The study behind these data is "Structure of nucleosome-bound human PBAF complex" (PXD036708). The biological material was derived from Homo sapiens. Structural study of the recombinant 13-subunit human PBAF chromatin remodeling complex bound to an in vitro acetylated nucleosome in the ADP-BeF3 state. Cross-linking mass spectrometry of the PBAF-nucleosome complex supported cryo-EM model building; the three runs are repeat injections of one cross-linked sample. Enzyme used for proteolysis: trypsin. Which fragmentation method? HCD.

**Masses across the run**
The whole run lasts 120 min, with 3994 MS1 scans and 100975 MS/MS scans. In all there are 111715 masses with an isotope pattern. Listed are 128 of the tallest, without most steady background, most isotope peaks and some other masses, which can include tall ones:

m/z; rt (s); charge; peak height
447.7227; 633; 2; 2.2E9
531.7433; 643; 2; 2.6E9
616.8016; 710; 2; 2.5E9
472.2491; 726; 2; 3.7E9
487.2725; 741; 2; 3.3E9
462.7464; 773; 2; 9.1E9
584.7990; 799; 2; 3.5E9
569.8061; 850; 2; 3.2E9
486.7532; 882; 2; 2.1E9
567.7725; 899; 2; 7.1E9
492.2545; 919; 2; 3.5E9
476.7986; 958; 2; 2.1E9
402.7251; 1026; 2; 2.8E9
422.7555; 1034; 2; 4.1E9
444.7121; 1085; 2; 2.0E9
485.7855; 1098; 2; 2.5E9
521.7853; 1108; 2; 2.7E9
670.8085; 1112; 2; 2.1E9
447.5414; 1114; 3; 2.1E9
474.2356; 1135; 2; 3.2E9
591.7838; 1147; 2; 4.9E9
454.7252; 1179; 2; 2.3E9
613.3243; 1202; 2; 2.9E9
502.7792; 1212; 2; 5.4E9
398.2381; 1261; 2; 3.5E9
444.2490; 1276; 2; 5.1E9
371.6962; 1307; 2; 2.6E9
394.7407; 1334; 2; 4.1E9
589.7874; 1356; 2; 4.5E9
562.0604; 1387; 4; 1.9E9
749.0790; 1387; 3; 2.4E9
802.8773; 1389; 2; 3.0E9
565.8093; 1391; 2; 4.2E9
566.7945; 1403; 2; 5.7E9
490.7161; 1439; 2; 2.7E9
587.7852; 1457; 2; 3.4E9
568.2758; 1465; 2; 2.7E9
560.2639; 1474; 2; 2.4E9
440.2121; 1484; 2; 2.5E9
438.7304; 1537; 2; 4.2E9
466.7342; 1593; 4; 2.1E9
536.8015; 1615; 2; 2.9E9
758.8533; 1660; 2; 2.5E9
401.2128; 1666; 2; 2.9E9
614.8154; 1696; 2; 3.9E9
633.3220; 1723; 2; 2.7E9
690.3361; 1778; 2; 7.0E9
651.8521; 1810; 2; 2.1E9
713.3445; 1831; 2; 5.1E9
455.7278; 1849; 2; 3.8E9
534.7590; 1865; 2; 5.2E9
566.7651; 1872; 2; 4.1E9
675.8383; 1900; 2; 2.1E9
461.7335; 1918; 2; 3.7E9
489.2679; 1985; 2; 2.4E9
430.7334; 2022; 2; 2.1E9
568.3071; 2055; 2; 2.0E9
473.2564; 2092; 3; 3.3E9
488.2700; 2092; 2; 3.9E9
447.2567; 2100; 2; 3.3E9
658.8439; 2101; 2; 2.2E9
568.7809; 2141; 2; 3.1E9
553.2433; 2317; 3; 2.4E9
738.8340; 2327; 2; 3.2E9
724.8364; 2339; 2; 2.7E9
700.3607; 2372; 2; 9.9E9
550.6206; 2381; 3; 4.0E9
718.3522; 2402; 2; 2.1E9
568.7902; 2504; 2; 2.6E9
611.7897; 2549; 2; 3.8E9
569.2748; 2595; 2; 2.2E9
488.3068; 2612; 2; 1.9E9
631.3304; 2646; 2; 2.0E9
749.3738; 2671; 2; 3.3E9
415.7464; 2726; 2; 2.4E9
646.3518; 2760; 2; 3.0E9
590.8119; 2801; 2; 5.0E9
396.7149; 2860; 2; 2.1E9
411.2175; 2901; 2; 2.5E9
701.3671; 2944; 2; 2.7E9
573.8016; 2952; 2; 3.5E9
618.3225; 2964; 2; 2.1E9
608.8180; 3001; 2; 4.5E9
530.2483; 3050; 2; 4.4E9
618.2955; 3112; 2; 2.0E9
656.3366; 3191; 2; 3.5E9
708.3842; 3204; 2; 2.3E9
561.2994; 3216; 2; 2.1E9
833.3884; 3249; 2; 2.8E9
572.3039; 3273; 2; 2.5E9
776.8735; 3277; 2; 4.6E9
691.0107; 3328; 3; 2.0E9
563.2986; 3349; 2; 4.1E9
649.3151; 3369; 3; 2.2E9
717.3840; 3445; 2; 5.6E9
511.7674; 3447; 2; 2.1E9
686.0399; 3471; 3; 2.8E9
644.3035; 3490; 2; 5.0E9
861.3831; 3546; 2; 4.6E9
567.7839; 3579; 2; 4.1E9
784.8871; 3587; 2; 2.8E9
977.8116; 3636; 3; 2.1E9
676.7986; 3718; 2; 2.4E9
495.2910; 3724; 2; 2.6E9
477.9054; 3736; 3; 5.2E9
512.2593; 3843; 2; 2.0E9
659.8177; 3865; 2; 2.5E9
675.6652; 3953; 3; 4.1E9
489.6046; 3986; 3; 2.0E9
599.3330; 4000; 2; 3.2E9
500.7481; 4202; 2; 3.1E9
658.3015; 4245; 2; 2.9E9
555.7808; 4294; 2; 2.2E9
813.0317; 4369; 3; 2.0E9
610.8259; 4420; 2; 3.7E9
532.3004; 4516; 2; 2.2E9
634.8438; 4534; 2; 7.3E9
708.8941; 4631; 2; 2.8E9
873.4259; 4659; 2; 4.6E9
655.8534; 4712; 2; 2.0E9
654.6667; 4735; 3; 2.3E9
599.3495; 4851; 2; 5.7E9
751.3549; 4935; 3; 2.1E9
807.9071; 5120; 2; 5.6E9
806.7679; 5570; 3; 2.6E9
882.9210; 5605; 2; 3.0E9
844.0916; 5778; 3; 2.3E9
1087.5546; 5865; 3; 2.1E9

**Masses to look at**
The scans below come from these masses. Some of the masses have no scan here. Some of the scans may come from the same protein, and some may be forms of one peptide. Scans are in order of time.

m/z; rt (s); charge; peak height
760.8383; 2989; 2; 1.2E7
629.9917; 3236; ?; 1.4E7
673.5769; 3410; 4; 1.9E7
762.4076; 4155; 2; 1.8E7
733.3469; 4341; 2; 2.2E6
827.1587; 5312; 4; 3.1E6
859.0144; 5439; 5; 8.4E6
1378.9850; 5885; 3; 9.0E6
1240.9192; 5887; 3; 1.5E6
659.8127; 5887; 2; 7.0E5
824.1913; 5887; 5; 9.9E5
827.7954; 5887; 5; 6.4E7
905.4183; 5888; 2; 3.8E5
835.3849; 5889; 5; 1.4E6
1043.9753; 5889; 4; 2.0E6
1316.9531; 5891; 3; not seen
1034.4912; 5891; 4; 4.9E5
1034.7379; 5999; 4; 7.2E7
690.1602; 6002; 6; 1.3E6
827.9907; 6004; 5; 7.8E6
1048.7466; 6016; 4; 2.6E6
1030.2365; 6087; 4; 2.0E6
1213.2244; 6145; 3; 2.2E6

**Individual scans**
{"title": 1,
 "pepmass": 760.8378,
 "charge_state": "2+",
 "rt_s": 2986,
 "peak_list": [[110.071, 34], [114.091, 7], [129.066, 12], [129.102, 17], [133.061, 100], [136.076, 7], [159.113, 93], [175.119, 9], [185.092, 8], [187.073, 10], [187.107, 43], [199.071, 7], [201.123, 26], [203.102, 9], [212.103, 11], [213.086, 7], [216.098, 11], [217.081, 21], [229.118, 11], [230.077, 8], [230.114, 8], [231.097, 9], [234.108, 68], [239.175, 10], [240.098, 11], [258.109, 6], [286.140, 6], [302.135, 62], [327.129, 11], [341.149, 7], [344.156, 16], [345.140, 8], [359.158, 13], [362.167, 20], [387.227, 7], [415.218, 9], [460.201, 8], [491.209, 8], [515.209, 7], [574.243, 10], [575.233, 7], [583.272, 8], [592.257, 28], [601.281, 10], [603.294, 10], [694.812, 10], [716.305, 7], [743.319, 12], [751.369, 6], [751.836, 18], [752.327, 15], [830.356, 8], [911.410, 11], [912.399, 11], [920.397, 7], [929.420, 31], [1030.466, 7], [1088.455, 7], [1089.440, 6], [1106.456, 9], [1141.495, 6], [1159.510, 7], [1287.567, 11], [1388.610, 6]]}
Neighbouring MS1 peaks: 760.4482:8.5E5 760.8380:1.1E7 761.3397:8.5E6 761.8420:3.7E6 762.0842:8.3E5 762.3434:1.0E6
Proposed sequence: SVDLGEDNVTEQTN - high, 99%
From: SWI/SNF complex subunit SMARCC1 (SMARCC1, Q92922)
Fragment matches: 133.061 = y1, 159.113 = a2, 187.107 = b2, 201.123 = int VT, 203.102 = int TE-CO, 212.103 = int QT-H2O, 213.086 = int TE-H2O, 216.098 = y2-H2O, 217.081 = y2-NH3, 229.118 = int DL, 230.077 = int DN, 230.114 = int QT, 231.097 = int TE, 234.108 = y2, 240.098 = int EQ-H2O, 258.109 = int EQ, 286.140 = int DLG, 302.135 = b3, 344.156 = y3-H2O, 345.140 = y3-NH3, 359.158 = int TEQ, 362.167 = y3, 415.218 = b4, 460.201 = int TEQT, 491.209 = y4, 574.243 = y5-H2O, 575.233 = y5-NH3, 583.272 = b6-H2O, 592.257 = y5, 601.281 = b6, 716.305 = b7, 751.836 = precursor-H2O^2, 752.327 = precursor-NH3^2, 830.356 = b8, 911.410 = b9-H2O, 912.399 = b9-NH3, 920.397 = y8, 929.420 = b9, 1030.466 = b10, 1088.455 = y10-H2O, 1089.440 = y10-NH3, 1106.456 = y10, 1141.495 = b11-H2O, 1159.510 = b11, 1287.567 = b12, 1388.610 = b13

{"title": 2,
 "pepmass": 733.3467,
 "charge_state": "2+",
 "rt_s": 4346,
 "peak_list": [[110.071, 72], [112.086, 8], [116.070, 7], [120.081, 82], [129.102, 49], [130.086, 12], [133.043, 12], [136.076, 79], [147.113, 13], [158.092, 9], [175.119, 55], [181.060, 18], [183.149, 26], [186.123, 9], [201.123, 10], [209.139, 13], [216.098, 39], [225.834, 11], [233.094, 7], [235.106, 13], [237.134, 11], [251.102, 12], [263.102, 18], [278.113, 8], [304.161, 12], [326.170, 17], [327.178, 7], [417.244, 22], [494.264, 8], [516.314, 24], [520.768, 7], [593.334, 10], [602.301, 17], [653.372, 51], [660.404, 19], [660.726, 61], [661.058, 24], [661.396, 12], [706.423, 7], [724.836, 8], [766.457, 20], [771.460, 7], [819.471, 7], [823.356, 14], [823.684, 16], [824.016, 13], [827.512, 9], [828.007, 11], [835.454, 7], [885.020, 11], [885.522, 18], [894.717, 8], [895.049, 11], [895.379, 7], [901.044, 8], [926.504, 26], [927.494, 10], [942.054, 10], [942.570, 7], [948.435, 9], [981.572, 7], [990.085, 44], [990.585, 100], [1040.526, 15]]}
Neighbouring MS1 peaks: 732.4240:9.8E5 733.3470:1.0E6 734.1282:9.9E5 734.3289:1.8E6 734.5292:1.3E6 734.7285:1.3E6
Proposed sequence: FDYNC(cam)IHVIER - high, 99%
From: SWI/SNF complex subunit SMARCC1 (SMARCC1, Q92922)
Fragment matches: 110.071 = imm H, 112.086 = imm R-NH3, 120.081 = imm F, 133.043 = imm C(cam), 136.076 = imm Y, 158.092 = y1-NH3, 175.119 = y1, 209.139 = int HV-CO, 235.106 = a2, 237.134 = int HV, 263.102 = b2, 278.113 = int YN, 304.161 = y2, 417.244 = y3, 516.314 = y4, 520.768 = y8^2, 602.301 = y9^2, 653.372 = y5, 724.836 = precursor-NH3^2, 766.457 = y6, 1040.526 = y8

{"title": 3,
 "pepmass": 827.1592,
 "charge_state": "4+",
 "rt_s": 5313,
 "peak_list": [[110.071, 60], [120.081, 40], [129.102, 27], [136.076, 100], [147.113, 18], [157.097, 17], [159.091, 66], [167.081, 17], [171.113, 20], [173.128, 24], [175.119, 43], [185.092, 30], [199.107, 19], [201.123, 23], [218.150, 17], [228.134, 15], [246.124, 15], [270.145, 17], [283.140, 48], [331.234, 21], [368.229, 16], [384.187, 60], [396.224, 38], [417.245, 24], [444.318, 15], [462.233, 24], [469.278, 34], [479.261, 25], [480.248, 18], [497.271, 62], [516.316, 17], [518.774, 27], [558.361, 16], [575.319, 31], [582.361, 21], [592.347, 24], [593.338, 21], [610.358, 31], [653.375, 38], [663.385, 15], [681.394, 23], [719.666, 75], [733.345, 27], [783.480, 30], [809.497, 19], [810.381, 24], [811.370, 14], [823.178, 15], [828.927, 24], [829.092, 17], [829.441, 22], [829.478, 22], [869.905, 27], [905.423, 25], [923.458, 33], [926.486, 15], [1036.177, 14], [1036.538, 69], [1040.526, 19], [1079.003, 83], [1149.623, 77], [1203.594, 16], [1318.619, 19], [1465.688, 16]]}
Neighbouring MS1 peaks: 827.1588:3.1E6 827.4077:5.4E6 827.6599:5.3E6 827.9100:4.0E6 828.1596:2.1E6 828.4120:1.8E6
Relative to scan 2, this peptide measures about 1839.93 Da heavier. Recurring here: scan 2's y1, y3, y4, y5 and y8.
Proposed sequence: VTEQTNHIIIPSYASWFDYNC(cam)IHVIER - fairly high, 90%
From: SWI/SNF complex subunit SMARCC1 (SMARCC1, Q92922)
Fragment matches: 110.071 = imm H, 120.081 = imm F, 136.076 = imm Y, 157.097 = int PS-CO, 159.091 = imm W, 167.081 = int PS-H2O, 173.128 = a2, 175.119 = y1, 185.092 = int PS, 201.123 = b2, 417.245 = y3, 462.233 = b8^2, 479.261 = int HVIE, 516.316 = y4, 518.774 = b9^2, 575.319 = b10^2, 653.375 = y5, 719.666 = y17^3, 733.345 = y11^2, 869.905 = y13^2, 905.423 = y14^2, 923.458 = b8, 926.486 = y7, 1036.538 = b9, 1040.526 = y8, 1079.003 = y17^2, 1149.623 = b10, 1203.594 = y9, 1318.619 = y10, 1465.688 = y11

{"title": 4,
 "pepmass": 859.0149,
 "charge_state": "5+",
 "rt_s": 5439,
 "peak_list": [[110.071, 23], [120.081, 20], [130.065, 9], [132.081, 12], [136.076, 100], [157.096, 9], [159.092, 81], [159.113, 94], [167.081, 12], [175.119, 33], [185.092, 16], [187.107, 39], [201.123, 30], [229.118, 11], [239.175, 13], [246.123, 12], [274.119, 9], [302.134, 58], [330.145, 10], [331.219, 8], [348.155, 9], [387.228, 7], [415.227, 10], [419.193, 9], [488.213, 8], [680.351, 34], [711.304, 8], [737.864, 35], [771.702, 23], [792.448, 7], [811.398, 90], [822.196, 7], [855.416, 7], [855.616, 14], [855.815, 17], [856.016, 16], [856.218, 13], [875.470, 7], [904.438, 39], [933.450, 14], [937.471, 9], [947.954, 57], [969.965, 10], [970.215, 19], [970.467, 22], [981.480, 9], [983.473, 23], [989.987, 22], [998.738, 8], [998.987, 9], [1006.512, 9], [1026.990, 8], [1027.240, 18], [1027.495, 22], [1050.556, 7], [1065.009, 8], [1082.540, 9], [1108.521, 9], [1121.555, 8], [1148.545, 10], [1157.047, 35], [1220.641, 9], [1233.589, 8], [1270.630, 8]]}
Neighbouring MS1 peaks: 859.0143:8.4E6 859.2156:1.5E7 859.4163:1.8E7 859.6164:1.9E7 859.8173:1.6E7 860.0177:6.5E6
Proposed sequence: SVDLGEDNVTEQTNHIIIPSYASWFDYNC(cam)IHVIERR - fairly high, 90%
From: SWI/SNF complex subunit SMARCC1 (SMARCC1, Q92922)
Fragment matches: 110.071 = imm H, 120.081 = imm F, 136.076 = imm Y, 157.096 = int PS-CO, 159.092 = imm W, 159.113 = a2, 167.081 = int PS-H2O, 175.119 = y1, 185.092 = int PS, 187.107 = b2, 201.123 = int VT, 229.118 = int DL, 246.123 = int SW-CO, 274.119 = int SW, 302.134 = b3, 330.145 = int PSY-H2O, 331.219 = y2, 348.155 = int PSY, 419.193 = int PSYA, 680.351 = y10^2, 737.864 = y11^2, 771.702 = y18^3, 792.448 = y6-NH3, 811.398 = y12^2, 855.416 = precursor-H2O^5, 855.616 = precursor-NH3^5, 855.815 = precursor-NH3^5+i, 856.016 = precursor-NH3^5+2i, 856.218 = precursor-NH3^5+3i, 904.438 = y13^2, 933.450 = b17^2, 947.954 = y14^2, 981.480 = b18-NH3^2, 983.473 = y15^2, 989.987 = b18^2, 1065.009 = y16^2, 1108.521 = y17^2, 1121.555 = y27^3, 1157.047 = y18^2, 1233.589 = b23-H2O^2

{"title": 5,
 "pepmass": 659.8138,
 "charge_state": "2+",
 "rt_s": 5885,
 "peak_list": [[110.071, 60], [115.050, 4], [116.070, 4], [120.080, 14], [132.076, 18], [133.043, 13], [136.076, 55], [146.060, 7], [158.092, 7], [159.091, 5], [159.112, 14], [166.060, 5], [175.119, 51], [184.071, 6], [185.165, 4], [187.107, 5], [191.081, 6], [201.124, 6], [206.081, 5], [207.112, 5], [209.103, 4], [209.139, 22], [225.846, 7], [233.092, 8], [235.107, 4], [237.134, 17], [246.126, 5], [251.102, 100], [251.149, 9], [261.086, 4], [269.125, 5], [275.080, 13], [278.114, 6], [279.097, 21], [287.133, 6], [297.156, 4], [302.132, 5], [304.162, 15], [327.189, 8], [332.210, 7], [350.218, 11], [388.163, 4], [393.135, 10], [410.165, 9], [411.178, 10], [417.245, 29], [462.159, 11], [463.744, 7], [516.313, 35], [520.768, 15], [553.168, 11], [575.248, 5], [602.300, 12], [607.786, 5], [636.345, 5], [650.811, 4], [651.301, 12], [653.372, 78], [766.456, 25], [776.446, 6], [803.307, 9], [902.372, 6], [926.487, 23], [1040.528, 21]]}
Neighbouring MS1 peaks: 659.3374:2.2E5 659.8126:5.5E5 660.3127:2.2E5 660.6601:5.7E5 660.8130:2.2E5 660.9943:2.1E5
Compared with scan 2, this peptide measures about 147.07 Da lighter. Shared peaks include that scan's y2, y3, y4, y5, y6, y8, y8^2 and y9^2.
Proposed sequence: DYNC(cam)IHVIER - high, 99%
From: SWI/SNF complex subunit SMARCC1 (SMARCC1, Q92922)
Fragment matches: 110.071 = imm H, 133.043 = imm C(cam), 136.076 = imm Y, 158.092 = y1-NH3, 175.119 = y1, 209.139 = int HV-CO, 237.134 = int HV, 251.102 = a2, 251.149 = int IH, 261.086 = b2-H2O, 275.080 = int NC(cam), 278.114 = int YN, 279.097 = b2, 287.133 = y2-NH3, 304.162 = y2, 327.189 = y5^2, 350.218 = int IHV, 388.163 = int NC(cam)I, 411.178 = int C(cam)IH, 417.245 = y3, 463.744 = y7^2, 516.313 = y4, 520.768 = y8^2, 553.168 = b4, 602.300 = y9^2, 636.345 = y5-NH3, 650.811 = precursor-H2O^2, 651.301 = precursor-NH3^2, 653.372 = y5, 766.456 = y6, 803.307 = b6, 902.372 = b7, 926.487 = y7, 1040.528 = y8

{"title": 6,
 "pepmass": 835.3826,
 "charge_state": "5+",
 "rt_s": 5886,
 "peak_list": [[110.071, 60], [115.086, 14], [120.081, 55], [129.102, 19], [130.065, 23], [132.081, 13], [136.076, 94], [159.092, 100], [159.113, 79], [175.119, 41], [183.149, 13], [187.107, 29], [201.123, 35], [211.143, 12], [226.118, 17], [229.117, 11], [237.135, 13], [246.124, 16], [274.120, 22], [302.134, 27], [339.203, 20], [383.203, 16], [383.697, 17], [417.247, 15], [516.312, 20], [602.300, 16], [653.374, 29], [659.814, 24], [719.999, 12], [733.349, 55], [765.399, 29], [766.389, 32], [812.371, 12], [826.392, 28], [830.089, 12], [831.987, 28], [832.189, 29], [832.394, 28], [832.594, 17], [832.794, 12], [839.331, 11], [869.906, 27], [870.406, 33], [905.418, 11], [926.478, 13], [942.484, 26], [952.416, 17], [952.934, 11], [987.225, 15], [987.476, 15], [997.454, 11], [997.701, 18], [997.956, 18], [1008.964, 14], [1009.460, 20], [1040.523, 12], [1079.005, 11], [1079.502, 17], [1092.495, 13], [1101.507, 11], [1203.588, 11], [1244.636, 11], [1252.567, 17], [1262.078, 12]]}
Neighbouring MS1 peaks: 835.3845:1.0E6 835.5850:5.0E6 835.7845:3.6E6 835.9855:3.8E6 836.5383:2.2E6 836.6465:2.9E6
Compared with scan 4, the neutral mass is about 118.16 Da lighter. The peaks in common include scan 4's b2, b3 and y1.
Proposed sequence: SVDLGEDNVTEQTNHIIIPSYASWFDYNC(cam)IHVIER + a calcium ion in place of two protons (+37.947 Da) (site open) - fairly high, 90%
From: SWI/SNF complex subunit SMARCC1 (SMARCC1, Q92922)
Fragment matches: 110.071 = imm H, 120.081 = imm F, 136.076 = imm Y, 159.092 = imm W, 159.113 = a2, 175.119 = y1, 183.149 = int IP-CO, 187.107 = b2, 201.123 = int VT, 211.143 = int IP, 229.117 = int DL, 237.135 = int HV, 246.124 = int SW-CO, 274.120 = int SW, 302.134 = b3, 417.247 = y3, 516.312 = y4, 602.300 = y9^2, 653.374 = y5, 659.814 = y10^2, 733.349 = y11^2, 826.392 = y12^2, 831.987 = precursor-NH3^5, 832.189 = precursor-NH3^5+i, 832.394 = precursor-NH3^5+2i, 832.594 = precursor-NH3^5+3i, 839.331 = b15^2, 869.906 = y13^2, 870.406 = y13^2+i, 905.418 = y14^2, 926.478 = y7, 952.416 = b17^2, 1008.964 = b18^2, 1009.460 = b18^2+i, 1040.523 = y8, 1079.005 = y17^2, 1079.502 = y17^2+i, 1092.495 = b20-NH3^2, 1203.588 = y9, 1252.567 = b23-H2O^2

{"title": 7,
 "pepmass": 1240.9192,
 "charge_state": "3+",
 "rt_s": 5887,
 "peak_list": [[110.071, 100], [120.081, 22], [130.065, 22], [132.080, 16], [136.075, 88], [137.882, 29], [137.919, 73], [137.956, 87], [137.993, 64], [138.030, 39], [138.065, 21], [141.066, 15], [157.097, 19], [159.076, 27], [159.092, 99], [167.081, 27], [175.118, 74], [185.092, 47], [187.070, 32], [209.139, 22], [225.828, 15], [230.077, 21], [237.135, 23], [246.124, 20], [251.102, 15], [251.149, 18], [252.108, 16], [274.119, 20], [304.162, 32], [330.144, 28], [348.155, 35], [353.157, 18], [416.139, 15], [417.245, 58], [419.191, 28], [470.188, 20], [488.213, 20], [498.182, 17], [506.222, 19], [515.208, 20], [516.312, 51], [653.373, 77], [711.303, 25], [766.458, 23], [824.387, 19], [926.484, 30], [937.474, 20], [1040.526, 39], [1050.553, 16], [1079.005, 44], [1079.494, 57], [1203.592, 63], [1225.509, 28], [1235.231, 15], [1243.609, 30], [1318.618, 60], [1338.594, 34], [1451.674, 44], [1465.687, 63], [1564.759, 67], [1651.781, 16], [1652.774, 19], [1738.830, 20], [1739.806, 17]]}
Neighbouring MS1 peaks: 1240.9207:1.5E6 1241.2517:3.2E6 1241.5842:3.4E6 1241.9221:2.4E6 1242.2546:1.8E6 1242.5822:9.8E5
Relative to scan 3, the neutral mass is about 415.13 Da heavier. The peaks in common include scan 3's y4, y5, y7, y8, y9, y10, y11 and y17^2. Moved by the same mass: scan 3's b8 to 1338.594 (b12 here), b9 to 1451.674 (b13 here), b10 to 1564.759 (b14 here).
Proposed sequence: GEDNVTEQTNHIIIPSYASWFDYNC(cam)IHVIER - high, 99%
From: SWI/SNF complex subunit SMARCC1 (SMARCC1, Q92922)
Fragment matches: 110.071 = imm H, 120.081 = imm F, 136.075 = imm Y, 157.097 = int PS-CO, 159.076 = a2, 159.092 = imm W, 167.081 = int PS-H2O, 175.118 = y1, 185.092 = int PS, 187.070 = b2, 209.139 = int HV-CO, 230.077 = int DN, 237.135 = int HV, 246.124 = int SW-CO, 251.102 = int SY, 251.149 = int HI, 252.108 = int NH, 274.119 = int SW, 304.162 = y2, 330.144 = int PSY-H2O, 348.155 = int PSY, 353.157 = int TNH, 416.139 = b4, 417.245 = y3, 419.191 = int PSYA, 498.182 = b5-NH3, 506.222 = int PSYAS, 515.208 = b5, 516.312 = y4, 653.373 = y5, 766.458 = y6, 926.484 = y7, 1040.526 = y8, 1079.005 = y17^2, 1203.592 = y9, 1225.509 = b11, 1235.231 = precursor-NH3^3, 1318.618 = y10, 1338.594 = b12, 1451.674 = b13, 1465.687 = y11, 1564.759 = b14, 1651.781 = y12, 1652.774 = b28^2

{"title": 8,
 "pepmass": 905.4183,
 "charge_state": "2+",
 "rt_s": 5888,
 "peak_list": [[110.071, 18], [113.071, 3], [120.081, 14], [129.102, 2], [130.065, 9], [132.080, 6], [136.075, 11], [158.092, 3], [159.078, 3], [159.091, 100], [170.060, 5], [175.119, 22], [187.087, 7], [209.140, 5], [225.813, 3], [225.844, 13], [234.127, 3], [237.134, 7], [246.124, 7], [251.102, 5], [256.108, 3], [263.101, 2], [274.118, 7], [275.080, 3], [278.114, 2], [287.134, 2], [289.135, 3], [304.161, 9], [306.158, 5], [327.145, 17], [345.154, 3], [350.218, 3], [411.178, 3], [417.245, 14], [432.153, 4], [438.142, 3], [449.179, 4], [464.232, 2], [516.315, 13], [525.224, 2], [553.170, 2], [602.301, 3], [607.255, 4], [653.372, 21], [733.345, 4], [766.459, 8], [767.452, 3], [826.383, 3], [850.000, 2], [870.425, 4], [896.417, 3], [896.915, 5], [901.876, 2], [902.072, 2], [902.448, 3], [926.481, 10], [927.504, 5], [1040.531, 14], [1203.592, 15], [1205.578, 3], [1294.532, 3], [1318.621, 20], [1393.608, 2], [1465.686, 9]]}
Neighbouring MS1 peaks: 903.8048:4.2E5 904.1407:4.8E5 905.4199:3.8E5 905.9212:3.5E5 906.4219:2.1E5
Against scan 2, this peptide measures about 344.14 Da heavier. Recurring here: scan 2's y1, y2, y3, y4, y5, y6, y8 and y9^2. Moved by the same mass: scan 2's b2 to 607.255 (b5 here).
Proposed sequence: ASWFDYNC(cam)IHVIER - high, 99%
From: SWI/SNF complex subunit SMARCC1 (SMARCC1, Q92922)
Fragment matches: 110.071 = imm H, 120.081 = imm F, 136.075 = imm Y, 158.092 = y1-NH3, 159.078 = b2, 159.091 = imm W, 175.119 = y1, 209.140 = int HV-CO, 237.134 = int HV, 246.124 = int SW-CO, 256.108 = int SW-H2O, 263.101 = int FD, 274.118 = int SW, 275.080 = int NC(cam), 278.114 = int YN, 287.134 = y2-NH3, 304.161 = y2, 327.145 = b3-H2O, 345.154 = b3, 350.218 = int IHV, 411.178 = int C(cam)IH, 417.245 = y3, 438.142 = int YNC(cam), 449.179 = int WFD, 516.315 = y4, 525.224 = int NC(cam)IH, 553.170 = int DYNC(cam), 602.301 = y9^2, 607.255 = b5, 653.372 = y5, 733.345 = y11^2, 766.459 = y6, 826.383 = y12^2, 896.417 = precursor-H2O^2, 896.915 = precursor-NH3^2, 926.481 = y7, 1040.531 = y8, 1203.592 = y9, 1294.532 = b10, 1318.621 = y10, 1393.608 = b11, 1465.686 = y11

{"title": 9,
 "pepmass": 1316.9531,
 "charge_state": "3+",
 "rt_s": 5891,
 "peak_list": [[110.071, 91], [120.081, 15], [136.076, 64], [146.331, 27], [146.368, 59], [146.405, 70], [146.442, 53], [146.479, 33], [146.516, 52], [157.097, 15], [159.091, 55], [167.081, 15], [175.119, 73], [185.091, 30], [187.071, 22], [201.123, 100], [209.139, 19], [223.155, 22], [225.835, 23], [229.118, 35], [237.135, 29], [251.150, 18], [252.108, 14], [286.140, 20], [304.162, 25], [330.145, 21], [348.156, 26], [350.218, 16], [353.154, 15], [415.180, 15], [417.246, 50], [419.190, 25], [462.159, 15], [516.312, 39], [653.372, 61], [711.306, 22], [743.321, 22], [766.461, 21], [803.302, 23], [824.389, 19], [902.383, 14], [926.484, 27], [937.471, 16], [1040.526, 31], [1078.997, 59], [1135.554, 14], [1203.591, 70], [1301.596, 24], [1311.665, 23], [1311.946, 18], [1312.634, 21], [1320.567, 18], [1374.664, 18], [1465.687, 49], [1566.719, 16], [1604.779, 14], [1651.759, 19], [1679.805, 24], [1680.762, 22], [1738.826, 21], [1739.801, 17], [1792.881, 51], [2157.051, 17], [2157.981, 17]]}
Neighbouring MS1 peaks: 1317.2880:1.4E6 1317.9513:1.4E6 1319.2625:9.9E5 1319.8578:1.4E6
Compared with scan 7, the neutral mass is about 228.10 Da heavier. Shared peaks include scan 7's y5, y6, y7, y8, y9, y11, y12 and y17^2. Moved by the same mass: that scan's b2 to 415.180 (b4 here), b5 to 743.321 (b7 here), b12 to 1566.719 (b14 here), b13 to 1679.805 (b15 here), b14 to 1792.881 (b16 here).
Proposed sequence: DLGEDNVTEQTNHIIIPSYASWFDYNC(cam)IHVIER - high, 99%
From: SWI/SNF complex subunit SMARCC1 (SMARCC1, Q92922)
Fragment matches: 110.071 = imm H, 120.081 = imm F, 136.076 = imm Y, 157.097 = int PS-CO, 159.091 = imm W, 167.081 = int PS-H2O, 175.119 = y1, 185.091 = int PS, 187.071 = int GE, 201.123 = a2, 209.139 = int HV-CO, 223.155 = int HI-CO, 229.118 = b2, 237.135 = int HV, 251.150 = int HI, 252.108 = int NH, 286.140 = b3, 304.162 = y2, 330.145 = int PSY-H2O, 348.156 = int PSY, 350.218 = int IHV, 353.154 = int TNH, 415.180 = b4, 417.246 = y3, 419.190 = int PSYA, 516.312 = y4, 653.372 = y5, 743.321 = b7, 766.461 = y6, 926.484 = y7, 1040.526 = y8, 1078.997 = y17^2, 1135.554 = y18^2, 1203.591 = y9, 1301.596 = y10-NH3, 1465.687 = y11, 1566.719 = b14, 1651.759 = y12, 1679.805 = b15, 1738.826 = y13, 1792.881 = b16

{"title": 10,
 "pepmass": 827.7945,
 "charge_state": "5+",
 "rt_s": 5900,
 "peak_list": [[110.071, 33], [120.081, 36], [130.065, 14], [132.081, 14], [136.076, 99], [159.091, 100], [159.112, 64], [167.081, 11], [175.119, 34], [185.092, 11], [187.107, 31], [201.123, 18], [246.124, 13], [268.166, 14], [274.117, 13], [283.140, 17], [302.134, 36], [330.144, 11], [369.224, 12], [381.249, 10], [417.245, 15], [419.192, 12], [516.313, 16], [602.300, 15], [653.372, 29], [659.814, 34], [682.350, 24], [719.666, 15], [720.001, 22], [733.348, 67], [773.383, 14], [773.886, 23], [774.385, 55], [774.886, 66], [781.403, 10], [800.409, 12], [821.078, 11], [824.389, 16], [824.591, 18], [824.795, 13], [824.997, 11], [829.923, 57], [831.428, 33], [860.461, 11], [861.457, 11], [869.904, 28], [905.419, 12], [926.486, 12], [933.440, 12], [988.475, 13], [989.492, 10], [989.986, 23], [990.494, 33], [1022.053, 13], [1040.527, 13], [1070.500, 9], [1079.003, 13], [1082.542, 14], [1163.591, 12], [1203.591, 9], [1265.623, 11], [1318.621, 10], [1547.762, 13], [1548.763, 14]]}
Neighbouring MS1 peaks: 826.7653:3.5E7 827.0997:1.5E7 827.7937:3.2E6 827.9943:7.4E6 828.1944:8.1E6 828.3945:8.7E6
Relative to scan 6, the neutral mass is about 37.94 Da lighter. The peaks in common include scan 6's y8, y9, y9^2, y10^2, y11^2, y13^2, y14^2 and y17^2. Shifted by that mass, divided by the ion's charge: that scan's b17^2 to 933.440, b18^2 to 989.986.
Proposed sequence: SVDLGEDNVTEQTNHIIIPSYASWFDYNC(cam)IHVIER - fairly high, 90%
From: SWI/SNF complex subunit SMARCC1 (SMARCC1, Q92922)
Fragment matches: 110.071 = imm H, 120.081 = imm F, 136.076 = imm Y, 159.091 = imm W, 159.112 = a2, 167.081 = int PS-H2O, 175.119 = y1, 185.092 = int PS, 187.107 = b2, 201.123 = int VT, 246.124 = int SW-CO, 274.117 = int SW, 302.134 = b3, 417.245 = y3, 419.192 = int PSYA, 516.313 = y4, 602.300 = y9^2, 653.372 = y5, 659.814 = y10^2, 719.666 = y17^3, 720.001 = y17^3+i, 733.348 = y11^2, 824.389 = precursor-NH3^5, 824.591 = precursor-NH3^5+i, 824.795 = precursor-NH3^5+2i, 824.997 = precursor-NH3^5+3i, 869.904 = y13^2, 905.419 = y14^2, 926.486 = y7, 933.440 = b17^2, 989.986 = b18^2, 990.494 = b18^2+i, 1040.527 = y8, 1079.003 = y17^2, 1203.591 = y9, 1318.621 = y10

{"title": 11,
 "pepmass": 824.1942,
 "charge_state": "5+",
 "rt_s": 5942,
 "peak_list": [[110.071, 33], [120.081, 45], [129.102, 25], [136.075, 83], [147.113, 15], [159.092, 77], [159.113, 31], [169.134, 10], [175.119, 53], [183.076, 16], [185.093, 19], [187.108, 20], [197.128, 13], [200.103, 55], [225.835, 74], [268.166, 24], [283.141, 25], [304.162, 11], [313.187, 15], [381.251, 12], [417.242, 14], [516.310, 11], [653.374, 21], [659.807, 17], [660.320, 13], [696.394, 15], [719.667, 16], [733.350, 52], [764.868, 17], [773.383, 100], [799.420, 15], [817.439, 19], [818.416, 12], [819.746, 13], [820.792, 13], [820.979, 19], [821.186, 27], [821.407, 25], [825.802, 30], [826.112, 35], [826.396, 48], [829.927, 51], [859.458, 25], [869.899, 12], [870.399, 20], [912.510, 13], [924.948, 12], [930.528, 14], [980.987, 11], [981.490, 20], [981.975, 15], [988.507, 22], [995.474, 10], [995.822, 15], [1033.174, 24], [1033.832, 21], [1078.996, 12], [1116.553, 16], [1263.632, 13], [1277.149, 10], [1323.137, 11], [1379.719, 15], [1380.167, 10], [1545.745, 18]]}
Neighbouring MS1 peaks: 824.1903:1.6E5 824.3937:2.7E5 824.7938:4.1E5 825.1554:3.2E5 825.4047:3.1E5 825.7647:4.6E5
Proposed sequence: SVD(-h2o)LGEDNVTEQTNHIIIPSYASWFDYNC(cam)IHVIER - very low, 10%; alternatively SVDLGED(-h2o)NVTEQTNHIIIPSYASWFDYNC(cam)IHVIER - very low, 5%; alternatively SVDLGEDNVT(-h2o)EQTNHIIIPSYASWFDYNC(cam)IHVIER - very low, 5%; alternatively SVDLGEDNVTEQT(-h2o)NHIIIPSYASWFDYNC(cam)IHVIER - very low, 5%
Same sequence; the site is what is uncertain.
From: SWI/SNF complex subunit SMARCC1 (SMARCC1, Q92922), if the peptide is right
Fragment matches, assuming the first: 110.071 = imm H, 120.081 = imm F, 136.075 = imm Y, 159.092 = imm W, 159.113 = a2, 175.119 = y1, 187.108 = b2, 304.162 = y2, 417.242 = y3, 516.310 = y4, 653.374 = y5, 659.807 = y10^2, 719.667 = y17^3, 733.350 = y11^2, 820.792 = precursor-NH3^5, 826.396 = y12^2, 869.899 = y13^2, 870.399 = y13^2+i, 980.987 = b18^2, 981.490 = b18^2+i, 1078.996 = y17^2

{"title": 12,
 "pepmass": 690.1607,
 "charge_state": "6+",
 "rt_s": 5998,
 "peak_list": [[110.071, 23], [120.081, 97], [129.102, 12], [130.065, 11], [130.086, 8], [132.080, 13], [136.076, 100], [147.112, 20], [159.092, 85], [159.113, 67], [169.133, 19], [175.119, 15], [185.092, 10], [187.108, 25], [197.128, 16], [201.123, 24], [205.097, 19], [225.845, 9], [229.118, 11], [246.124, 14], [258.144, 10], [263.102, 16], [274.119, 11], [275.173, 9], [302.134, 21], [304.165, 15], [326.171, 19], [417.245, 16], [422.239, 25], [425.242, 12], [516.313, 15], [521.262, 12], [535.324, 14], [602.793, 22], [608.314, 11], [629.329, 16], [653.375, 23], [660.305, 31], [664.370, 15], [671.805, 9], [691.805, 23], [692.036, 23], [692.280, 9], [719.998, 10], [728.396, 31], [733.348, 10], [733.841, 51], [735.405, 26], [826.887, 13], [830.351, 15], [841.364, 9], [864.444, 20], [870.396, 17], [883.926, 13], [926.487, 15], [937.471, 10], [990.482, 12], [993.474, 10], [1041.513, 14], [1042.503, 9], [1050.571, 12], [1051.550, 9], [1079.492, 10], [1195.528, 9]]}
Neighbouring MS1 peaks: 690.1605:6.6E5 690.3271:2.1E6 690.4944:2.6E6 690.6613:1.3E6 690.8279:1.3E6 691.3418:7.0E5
Against scan 10, the neutral mass is about 0.98 Da heavier. Recurring here: scan 10's b2, b3, y1, y3, y4, y5 and y7. Shifted by that mass, divided by the ion's charge: scan 10's y8 to 1041.513, y9^2 to 602.793, y10^2 to 660.305, y11^2 to 733.841, y13^2 to 870.396.
Proposed sequence: SVDLGEDNVTEQTNHIIIPSYASWFDYN(deam)C(cam)IHVIER - fairly high, 90%
From: SWI/SNF complex subunit SMARCC1 (SMARCC1, Q92922)
Fragment matches: 110.071 = imm H, 120.081 = imm F, 136.076 = imm Y, 159.092 = imm W, 159.113 = a2, 175.119 = y1, 185.092 = int PS, 187.108 = b2, 201.123 = int VT, 229.118 = int DL, 246.124 = int SW-CO, 263.102 = int FD, 274.119 = int SW, 302.134 = b3, 304.165 = y2, 417.245 = y3, 516.313 = y4, 521.262 = y8^2, 602.793 = y9^2, 653.375 = y5, 660.305 = y10^2, 719.998 = y17^3, 733.841 = y11^2, 826.887 = y12^2, 830.351 = b8, 870.396 = y13^2, 926.487 = y7, 1041.513 = y8, 1079.492 = y17^2

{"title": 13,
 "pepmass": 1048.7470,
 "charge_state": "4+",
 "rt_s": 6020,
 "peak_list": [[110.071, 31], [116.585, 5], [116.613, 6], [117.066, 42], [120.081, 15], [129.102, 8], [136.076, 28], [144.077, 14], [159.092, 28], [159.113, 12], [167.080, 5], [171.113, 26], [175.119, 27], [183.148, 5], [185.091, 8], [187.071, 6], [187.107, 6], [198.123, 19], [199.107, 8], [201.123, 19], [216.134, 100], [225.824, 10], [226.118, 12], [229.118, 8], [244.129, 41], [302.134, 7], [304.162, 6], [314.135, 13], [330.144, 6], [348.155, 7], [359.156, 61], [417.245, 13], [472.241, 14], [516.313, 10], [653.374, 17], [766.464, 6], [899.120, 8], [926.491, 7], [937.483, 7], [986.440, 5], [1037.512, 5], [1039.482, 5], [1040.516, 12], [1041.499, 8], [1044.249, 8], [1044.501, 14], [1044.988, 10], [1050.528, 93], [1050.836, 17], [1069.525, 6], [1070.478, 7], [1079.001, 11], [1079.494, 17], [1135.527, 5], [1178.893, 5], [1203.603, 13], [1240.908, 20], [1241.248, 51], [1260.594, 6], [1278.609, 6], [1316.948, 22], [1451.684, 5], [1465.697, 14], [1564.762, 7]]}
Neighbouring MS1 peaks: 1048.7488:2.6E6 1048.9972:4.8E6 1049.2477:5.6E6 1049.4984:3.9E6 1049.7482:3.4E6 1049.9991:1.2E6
Against scan 10, the neutral mass is about 57.02 Da heavier. The peaks in common include scan 10's y1, y3, y4, y5, y7, y8, y9 and y17^2. Moved by the same mass: scan 10's b2 to 244.129, b3 to 359.156.
Proposed sequence: (cam)-SVDLGEDNVTEQTNHIIIPSYASWFDYNC(cam)IHVIER - medium, 70%
From: SWI/SNF complex subunit SMARCC1 (SMARCC1, Q92922), if the peptide is right
Fragment matches: 110.071 = imm H, 117.066 = a1, 120.081 = imm F, 136.076 = imm Y, 159.092 = imm W, 167.080 = int PS-H2O, 171.113 = int LG, 175.119 = y1, 185.091 = int PS, 187.071 = int GE, 201.123 = int VT, 216.134 = a2, 226.118 = b2-H2O, 229.118 = int DL, 244.129 = b2, 304.162 = y2, 330.144 = int PSY-H2O, 348.155 = int PSY, 359.156 = b3, 417.245 = y3, 472.241 = b4, 516.313 = y4, 653.374 = y5, 766.464 = y6, 926.491 = y7, 986.440 = b9, 1040.516 = y8, 1044.249 = precursor-H2O^4, 1044.501 = precursor-NH3^4, 1069.525 = y26^3, 1070.478 = b10-NH3, 1079.001 = y17^2, 1079.494 = y17^2+i, 1135.527 = y18^2, 1178.893 = y29^3, 1203.603 = y9, 1240.908 = y31^3, 1241.248 = y31^3+i, 1278.609 = y32^3, 1316.948 = y33^3, 1465.697 = y11

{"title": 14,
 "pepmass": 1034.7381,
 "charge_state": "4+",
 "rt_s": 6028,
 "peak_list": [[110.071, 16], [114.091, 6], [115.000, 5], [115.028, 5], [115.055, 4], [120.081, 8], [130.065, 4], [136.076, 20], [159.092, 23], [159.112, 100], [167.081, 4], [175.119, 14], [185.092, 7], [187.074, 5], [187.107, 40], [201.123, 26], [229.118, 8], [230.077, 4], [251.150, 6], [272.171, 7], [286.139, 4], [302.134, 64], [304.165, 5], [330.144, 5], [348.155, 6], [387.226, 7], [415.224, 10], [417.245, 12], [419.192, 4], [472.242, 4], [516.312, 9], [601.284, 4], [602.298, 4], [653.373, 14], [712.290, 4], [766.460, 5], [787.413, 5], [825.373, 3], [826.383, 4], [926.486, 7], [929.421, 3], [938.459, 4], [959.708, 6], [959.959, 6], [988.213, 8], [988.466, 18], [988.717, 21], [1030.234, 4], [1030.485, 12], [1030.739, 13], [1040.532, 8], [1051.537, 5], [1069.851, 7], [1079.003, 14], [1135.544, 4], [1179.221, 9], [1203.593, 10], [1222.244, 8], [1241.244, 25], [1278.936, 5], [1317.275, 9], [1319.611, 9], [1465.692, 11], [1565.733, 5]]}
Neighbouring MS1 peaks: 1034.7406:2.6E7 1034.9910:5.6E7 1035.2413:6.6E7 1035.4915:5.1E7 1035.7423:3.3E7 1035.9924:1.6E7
Proposed sequence: SVDLGEDNVTEQTN(deam)HIIIPSYASWFDYNC(cam)IHVIER - low, 45%; alternatively SVDLGEDNVTEQTNHIIIPSYASWFDYNC(cam)IHVIER picked at isotope +1 - low, 40%; alternatively SVDLGEDN(deam)VTEQTNHIIIPSYASWFDYNC(cam)IHVIER - very low, 10%; alternatively SVDLGEDNVTEQ(deam)TNHIIIPSYASWFDYNC(cam)IHVIER - very low, 5%
From: SWI/SNF complex subunit SMARCC1 (SMARCC1, Q92922)
Fragment matches, assuming the first: 110.071 = imm H, 120.081 = imm F, 136.076 = imm Y, 159.092 = imm W, 159.112 = a2, 167.081 = int PS-H2O, 175.119 = y1, 185.092 = int PS, 187.107 = b2, 201.123 = int VT, 229.118 = int DL, 230.077 = int DN, 251.150 = int HI, 286.139 = int DLG, 302.134 = b3, 304.165 = y2, 330.144 = int PSY-H2O, 348.155 = int PSY, 387.226 = a4, 415.224 = b4, 417.245 = y3, 419.192 = int PSYA, 472.242 = b5, 516.312 = y4, 601.284 = b6, 602.298 = y9^2, 653.373 = y5, 766.460 = y6, 826.383 = y12^2, 926.486 = y7, 929.421 = b9, 988.213 = y33^4, 988.466 = y33^4+i, 988.717 = y33^4+2i, 1030.234 = precursor-H2O^4, 1030.485 = b10, 1040.532 = y8, 1069.851 = y26^3, 1079.003 = y17^2, 1135.544 = y18^2, 1179.221 = y29^3, 1203.593 = y9, 1222.244 = y30^3, 1241.244 = y31^3, 1278.936 = y32^3, 1317.275 = y33^3, 1465.692 = y11

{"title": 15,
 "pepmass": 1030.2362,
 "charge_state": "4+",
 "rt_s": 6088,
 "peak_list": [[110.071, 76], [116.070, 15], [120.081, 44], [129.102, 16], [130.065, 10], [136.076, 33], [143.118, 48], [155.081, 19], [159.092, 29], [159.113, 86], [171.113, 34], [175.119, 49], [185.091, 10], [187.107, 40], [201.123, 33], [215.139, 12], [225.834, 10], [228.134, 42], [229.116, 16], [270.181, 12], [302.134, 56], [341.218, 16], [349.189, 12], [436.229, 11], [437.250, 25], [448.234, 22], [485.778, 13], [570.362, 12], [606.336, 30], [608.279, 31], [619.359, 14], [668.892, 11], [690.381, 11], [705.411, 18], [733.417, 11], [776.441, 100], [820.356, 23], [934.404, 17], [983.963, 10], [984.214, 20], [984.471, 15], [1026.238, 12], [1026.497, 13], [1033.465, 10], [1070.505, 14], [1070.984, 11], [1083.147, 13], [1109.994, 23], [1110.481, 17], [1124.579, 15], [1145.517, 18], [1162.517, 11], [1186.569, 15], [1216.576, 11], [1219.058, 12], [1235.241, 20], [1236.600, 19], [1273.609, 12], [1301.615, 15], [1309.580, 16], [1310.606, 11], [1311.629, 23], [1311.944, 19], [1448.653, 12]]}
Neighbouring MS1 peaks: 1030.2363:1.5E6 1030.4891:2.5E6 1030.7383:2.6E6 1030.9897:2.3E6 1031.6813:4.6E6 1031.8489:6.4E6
Proposed sequence: SVDLGEDNVTEQTNHIIIPSYASWFDYN(-nh3)C(cam)IHVIER - very low, 35%
From: SWI/SNF complex subunit SMARCC1 (SMARCC1, Q92922), if the peptide is right
Fragment matches: 110.071 = imm H, 120.081 = imm F, 136.076 = imm Y, 159.092 = imm W, 159.113 = a2, 175.119 = y1, 187.107 = b2, 302.134 = b3, 820.356 = b15^2, 1186.569 = y9, 1235.241 = y31^3, 1448.653 = y11

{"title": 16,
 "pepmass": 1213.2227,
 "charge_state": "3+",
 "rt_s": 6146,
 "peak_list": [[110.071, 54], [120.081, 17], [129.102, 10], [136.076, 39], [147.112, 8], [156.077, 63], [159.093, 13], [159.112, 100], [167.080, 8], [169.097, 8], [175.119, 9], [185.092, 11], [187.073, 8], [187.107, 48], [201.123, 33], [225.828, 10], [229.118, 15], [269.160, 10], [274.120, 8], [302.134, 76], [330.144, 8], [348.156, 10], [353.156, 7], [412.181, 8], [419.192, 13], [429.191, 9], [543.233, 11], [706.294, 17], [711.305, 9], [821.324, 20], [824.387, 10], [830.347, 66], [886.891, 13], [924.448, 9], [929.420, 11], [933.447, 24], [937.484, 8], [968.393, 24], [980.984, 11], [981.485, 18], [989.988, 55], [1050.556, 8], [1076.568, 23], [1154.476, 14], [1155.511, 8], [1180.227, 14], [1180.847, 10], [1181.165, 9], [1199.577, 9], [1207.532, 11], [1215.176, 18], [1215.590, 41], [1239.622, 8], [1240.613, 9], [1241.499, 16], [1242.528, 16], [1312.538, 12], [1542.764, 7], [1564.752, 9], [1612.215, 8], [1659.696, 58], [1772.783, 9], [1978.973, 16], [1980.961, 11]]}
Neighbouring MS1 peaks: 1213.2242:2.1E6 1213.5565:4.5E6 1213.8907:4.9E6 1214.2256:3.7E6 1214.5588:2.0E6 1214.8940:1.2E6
Relative to scan 10, the neutral mass is about 497.29 Da lighter. Recurring here: that scan's b2, b3, b17^2 and b18^2. Shifted by that mass: that scan's y5 to 156.077 (y1 here), y7 to 429.191 (y3 here), y8 to 543.233 (y4 here), y9 to 706.294 (y5 here), y10 to 821.324 (y6 here).
Proposed sequence: SVDLGEDNVTEQTNHIIIPSYASWFDYNC(cam)IH - high, 99%
From: SWI/SNF complex subunit SMARCC1 (SMARCC1, Q92922)
Fragment matches: 110.071 = imm H, 120.081 = imm F, 136.076 = imm Y, 156.077 = y1, 159.093 = imm W, 159.112 = a2, 167.080 = int PS-H2O, 169.097 = b2-H2O, 185.092 = int PS, 187.073 = int GE, 187.107 = b2, 201.123 = int VT, 229.118 = int DL, 269.160 = y2, 274.120 = int SW, 302.134 = b3, 330.144 = int PSY-H2O, 348.156 = int PSY, 353.156 = int TNH, 419.192 = int PSYA, 429.191 = y3, 543.233 = y4, 706.294 = y5, 821.324 = y6, 830.347 = b8, 886.891 = y14^2, 924.448 = b17-H2O^2, 929.420 = b9, 933.447 = b17^2, 968.393 = y7, 980.984 = b18-H2O^2, 981.485 = b18-H2O^2+i, 989.988 = b18^2, 1154.476 = y8, 1241.499 = y9, 1312.538 = y10, 1612.215 = y27^2, 1659.696 = y13, 1772.783 = y14, 1978.973 = b18

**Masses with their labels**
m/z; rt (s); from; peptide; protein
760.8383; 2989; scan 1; SVDLGEDNVTEQTN; SMARCC1
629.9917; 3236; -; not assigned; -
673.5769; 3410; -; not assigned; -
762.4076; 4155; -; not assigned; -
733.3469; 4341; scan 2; FDYNC(cam)IHVIER; SMARCC1
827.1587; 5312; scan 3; VTEQTNHIIIPSYASWFDYNC(cam)IHVIER; SMARCC1
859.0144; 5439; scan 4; SVDLGEDNVTEQTNHIIIPSYASWFDYNC(cam)IHVIERR; SMARCC1
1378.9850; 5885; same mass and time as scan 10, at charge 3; SVDLGEDNVTEQTNHIIIPSYASWFDYNC(cam)IHVIER; SMARCC1
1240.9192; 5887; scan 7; GEDNVTEQTNHIIIPSYASWFDYNC(cam)IHVIER; SMARCC1
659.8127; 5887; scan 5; DYNC(cam)IHVIER; SMARCC1
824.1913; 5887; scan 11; SVD(-h2o)LGEDNVTEQTNHIIIPSYASWFDYNC(cam)IHVIER (only a guess); SMARCC1, if the peptide is right
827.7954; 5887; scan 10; SVDLGEDNVTEQTNHIIIPSYASWFDYNC(cam)IHVIER; SMARCC1
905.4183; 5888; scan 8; ASWFDYNC(cam)IHVIER; SMARCC1
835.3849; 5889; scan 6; SVDLGEDNVTEQTNHIIIPSYASWFDYNC(cam)IHVIER and a calcium ion in place of two protons (+37.947 Da), position not fixed by the fragments; SMARCC1
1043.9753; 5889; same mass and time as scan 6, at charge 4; SVDLGEDNVTEQTNHIIIPSYASWFDYNC(cam)IHVIER, carrying a calcium ion in place of two protons (+37.947 Da) at an undetermined site; SMARCC1
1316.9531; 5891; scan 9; DLGEDNVTEQTNHIIIPSYASWFDYNC(cam)IHVIER; SMARCC1
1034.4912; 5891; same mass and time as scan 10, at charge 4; SVDLGEDNVTEQTNHIIIPSYASWFDYNC(cam)IHVIER; SMARCC1
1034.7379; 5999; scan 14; SVDLGEDNVTEQTN(deam)HIIIPSYASWFDYNC(cam)IHVIER (modification uncertain); SMARCC1
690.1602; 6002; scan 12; SVDLGEDNVTEQTNHIIIPSYASWFDYN(deam)C(cam)IHVIER; SMARCC1
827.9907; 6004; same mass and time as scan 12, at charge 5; SVDLGEDNVTEQTNHIIIPSYASWFDYN(deam)C(cam)IHVIER; SMARCC1
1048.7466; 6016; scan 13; (cam)-SVDLGEDNVTEQTNHIIIPSYASWFDYNC(cam)IHVIER (uncertain); SMARCC1, if the peptide is right
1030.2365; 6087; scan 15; SVDLGEDNVTEQTNHIIIPSYASWFDYN(-nh3)C(cam)IHVIER (only a guess); SMARCC1, if the peptide is right
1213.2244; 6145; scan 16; SVDLGEDNVTEQTNHIIIPSYASWFDYNC(cam)IH; SMARCC1

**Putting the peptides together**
- Scans 1, 2, 3, 4, 5, 6, 7, 8, 9, 10, 12, 14 and 16: 10 peptides of SWI/SNF complex subunit SMARCC1 (SMARCC1, Q92922). These scans cover residues 434-469 of its 1105 residues. Scans 11, 13 and 15 may belong here too.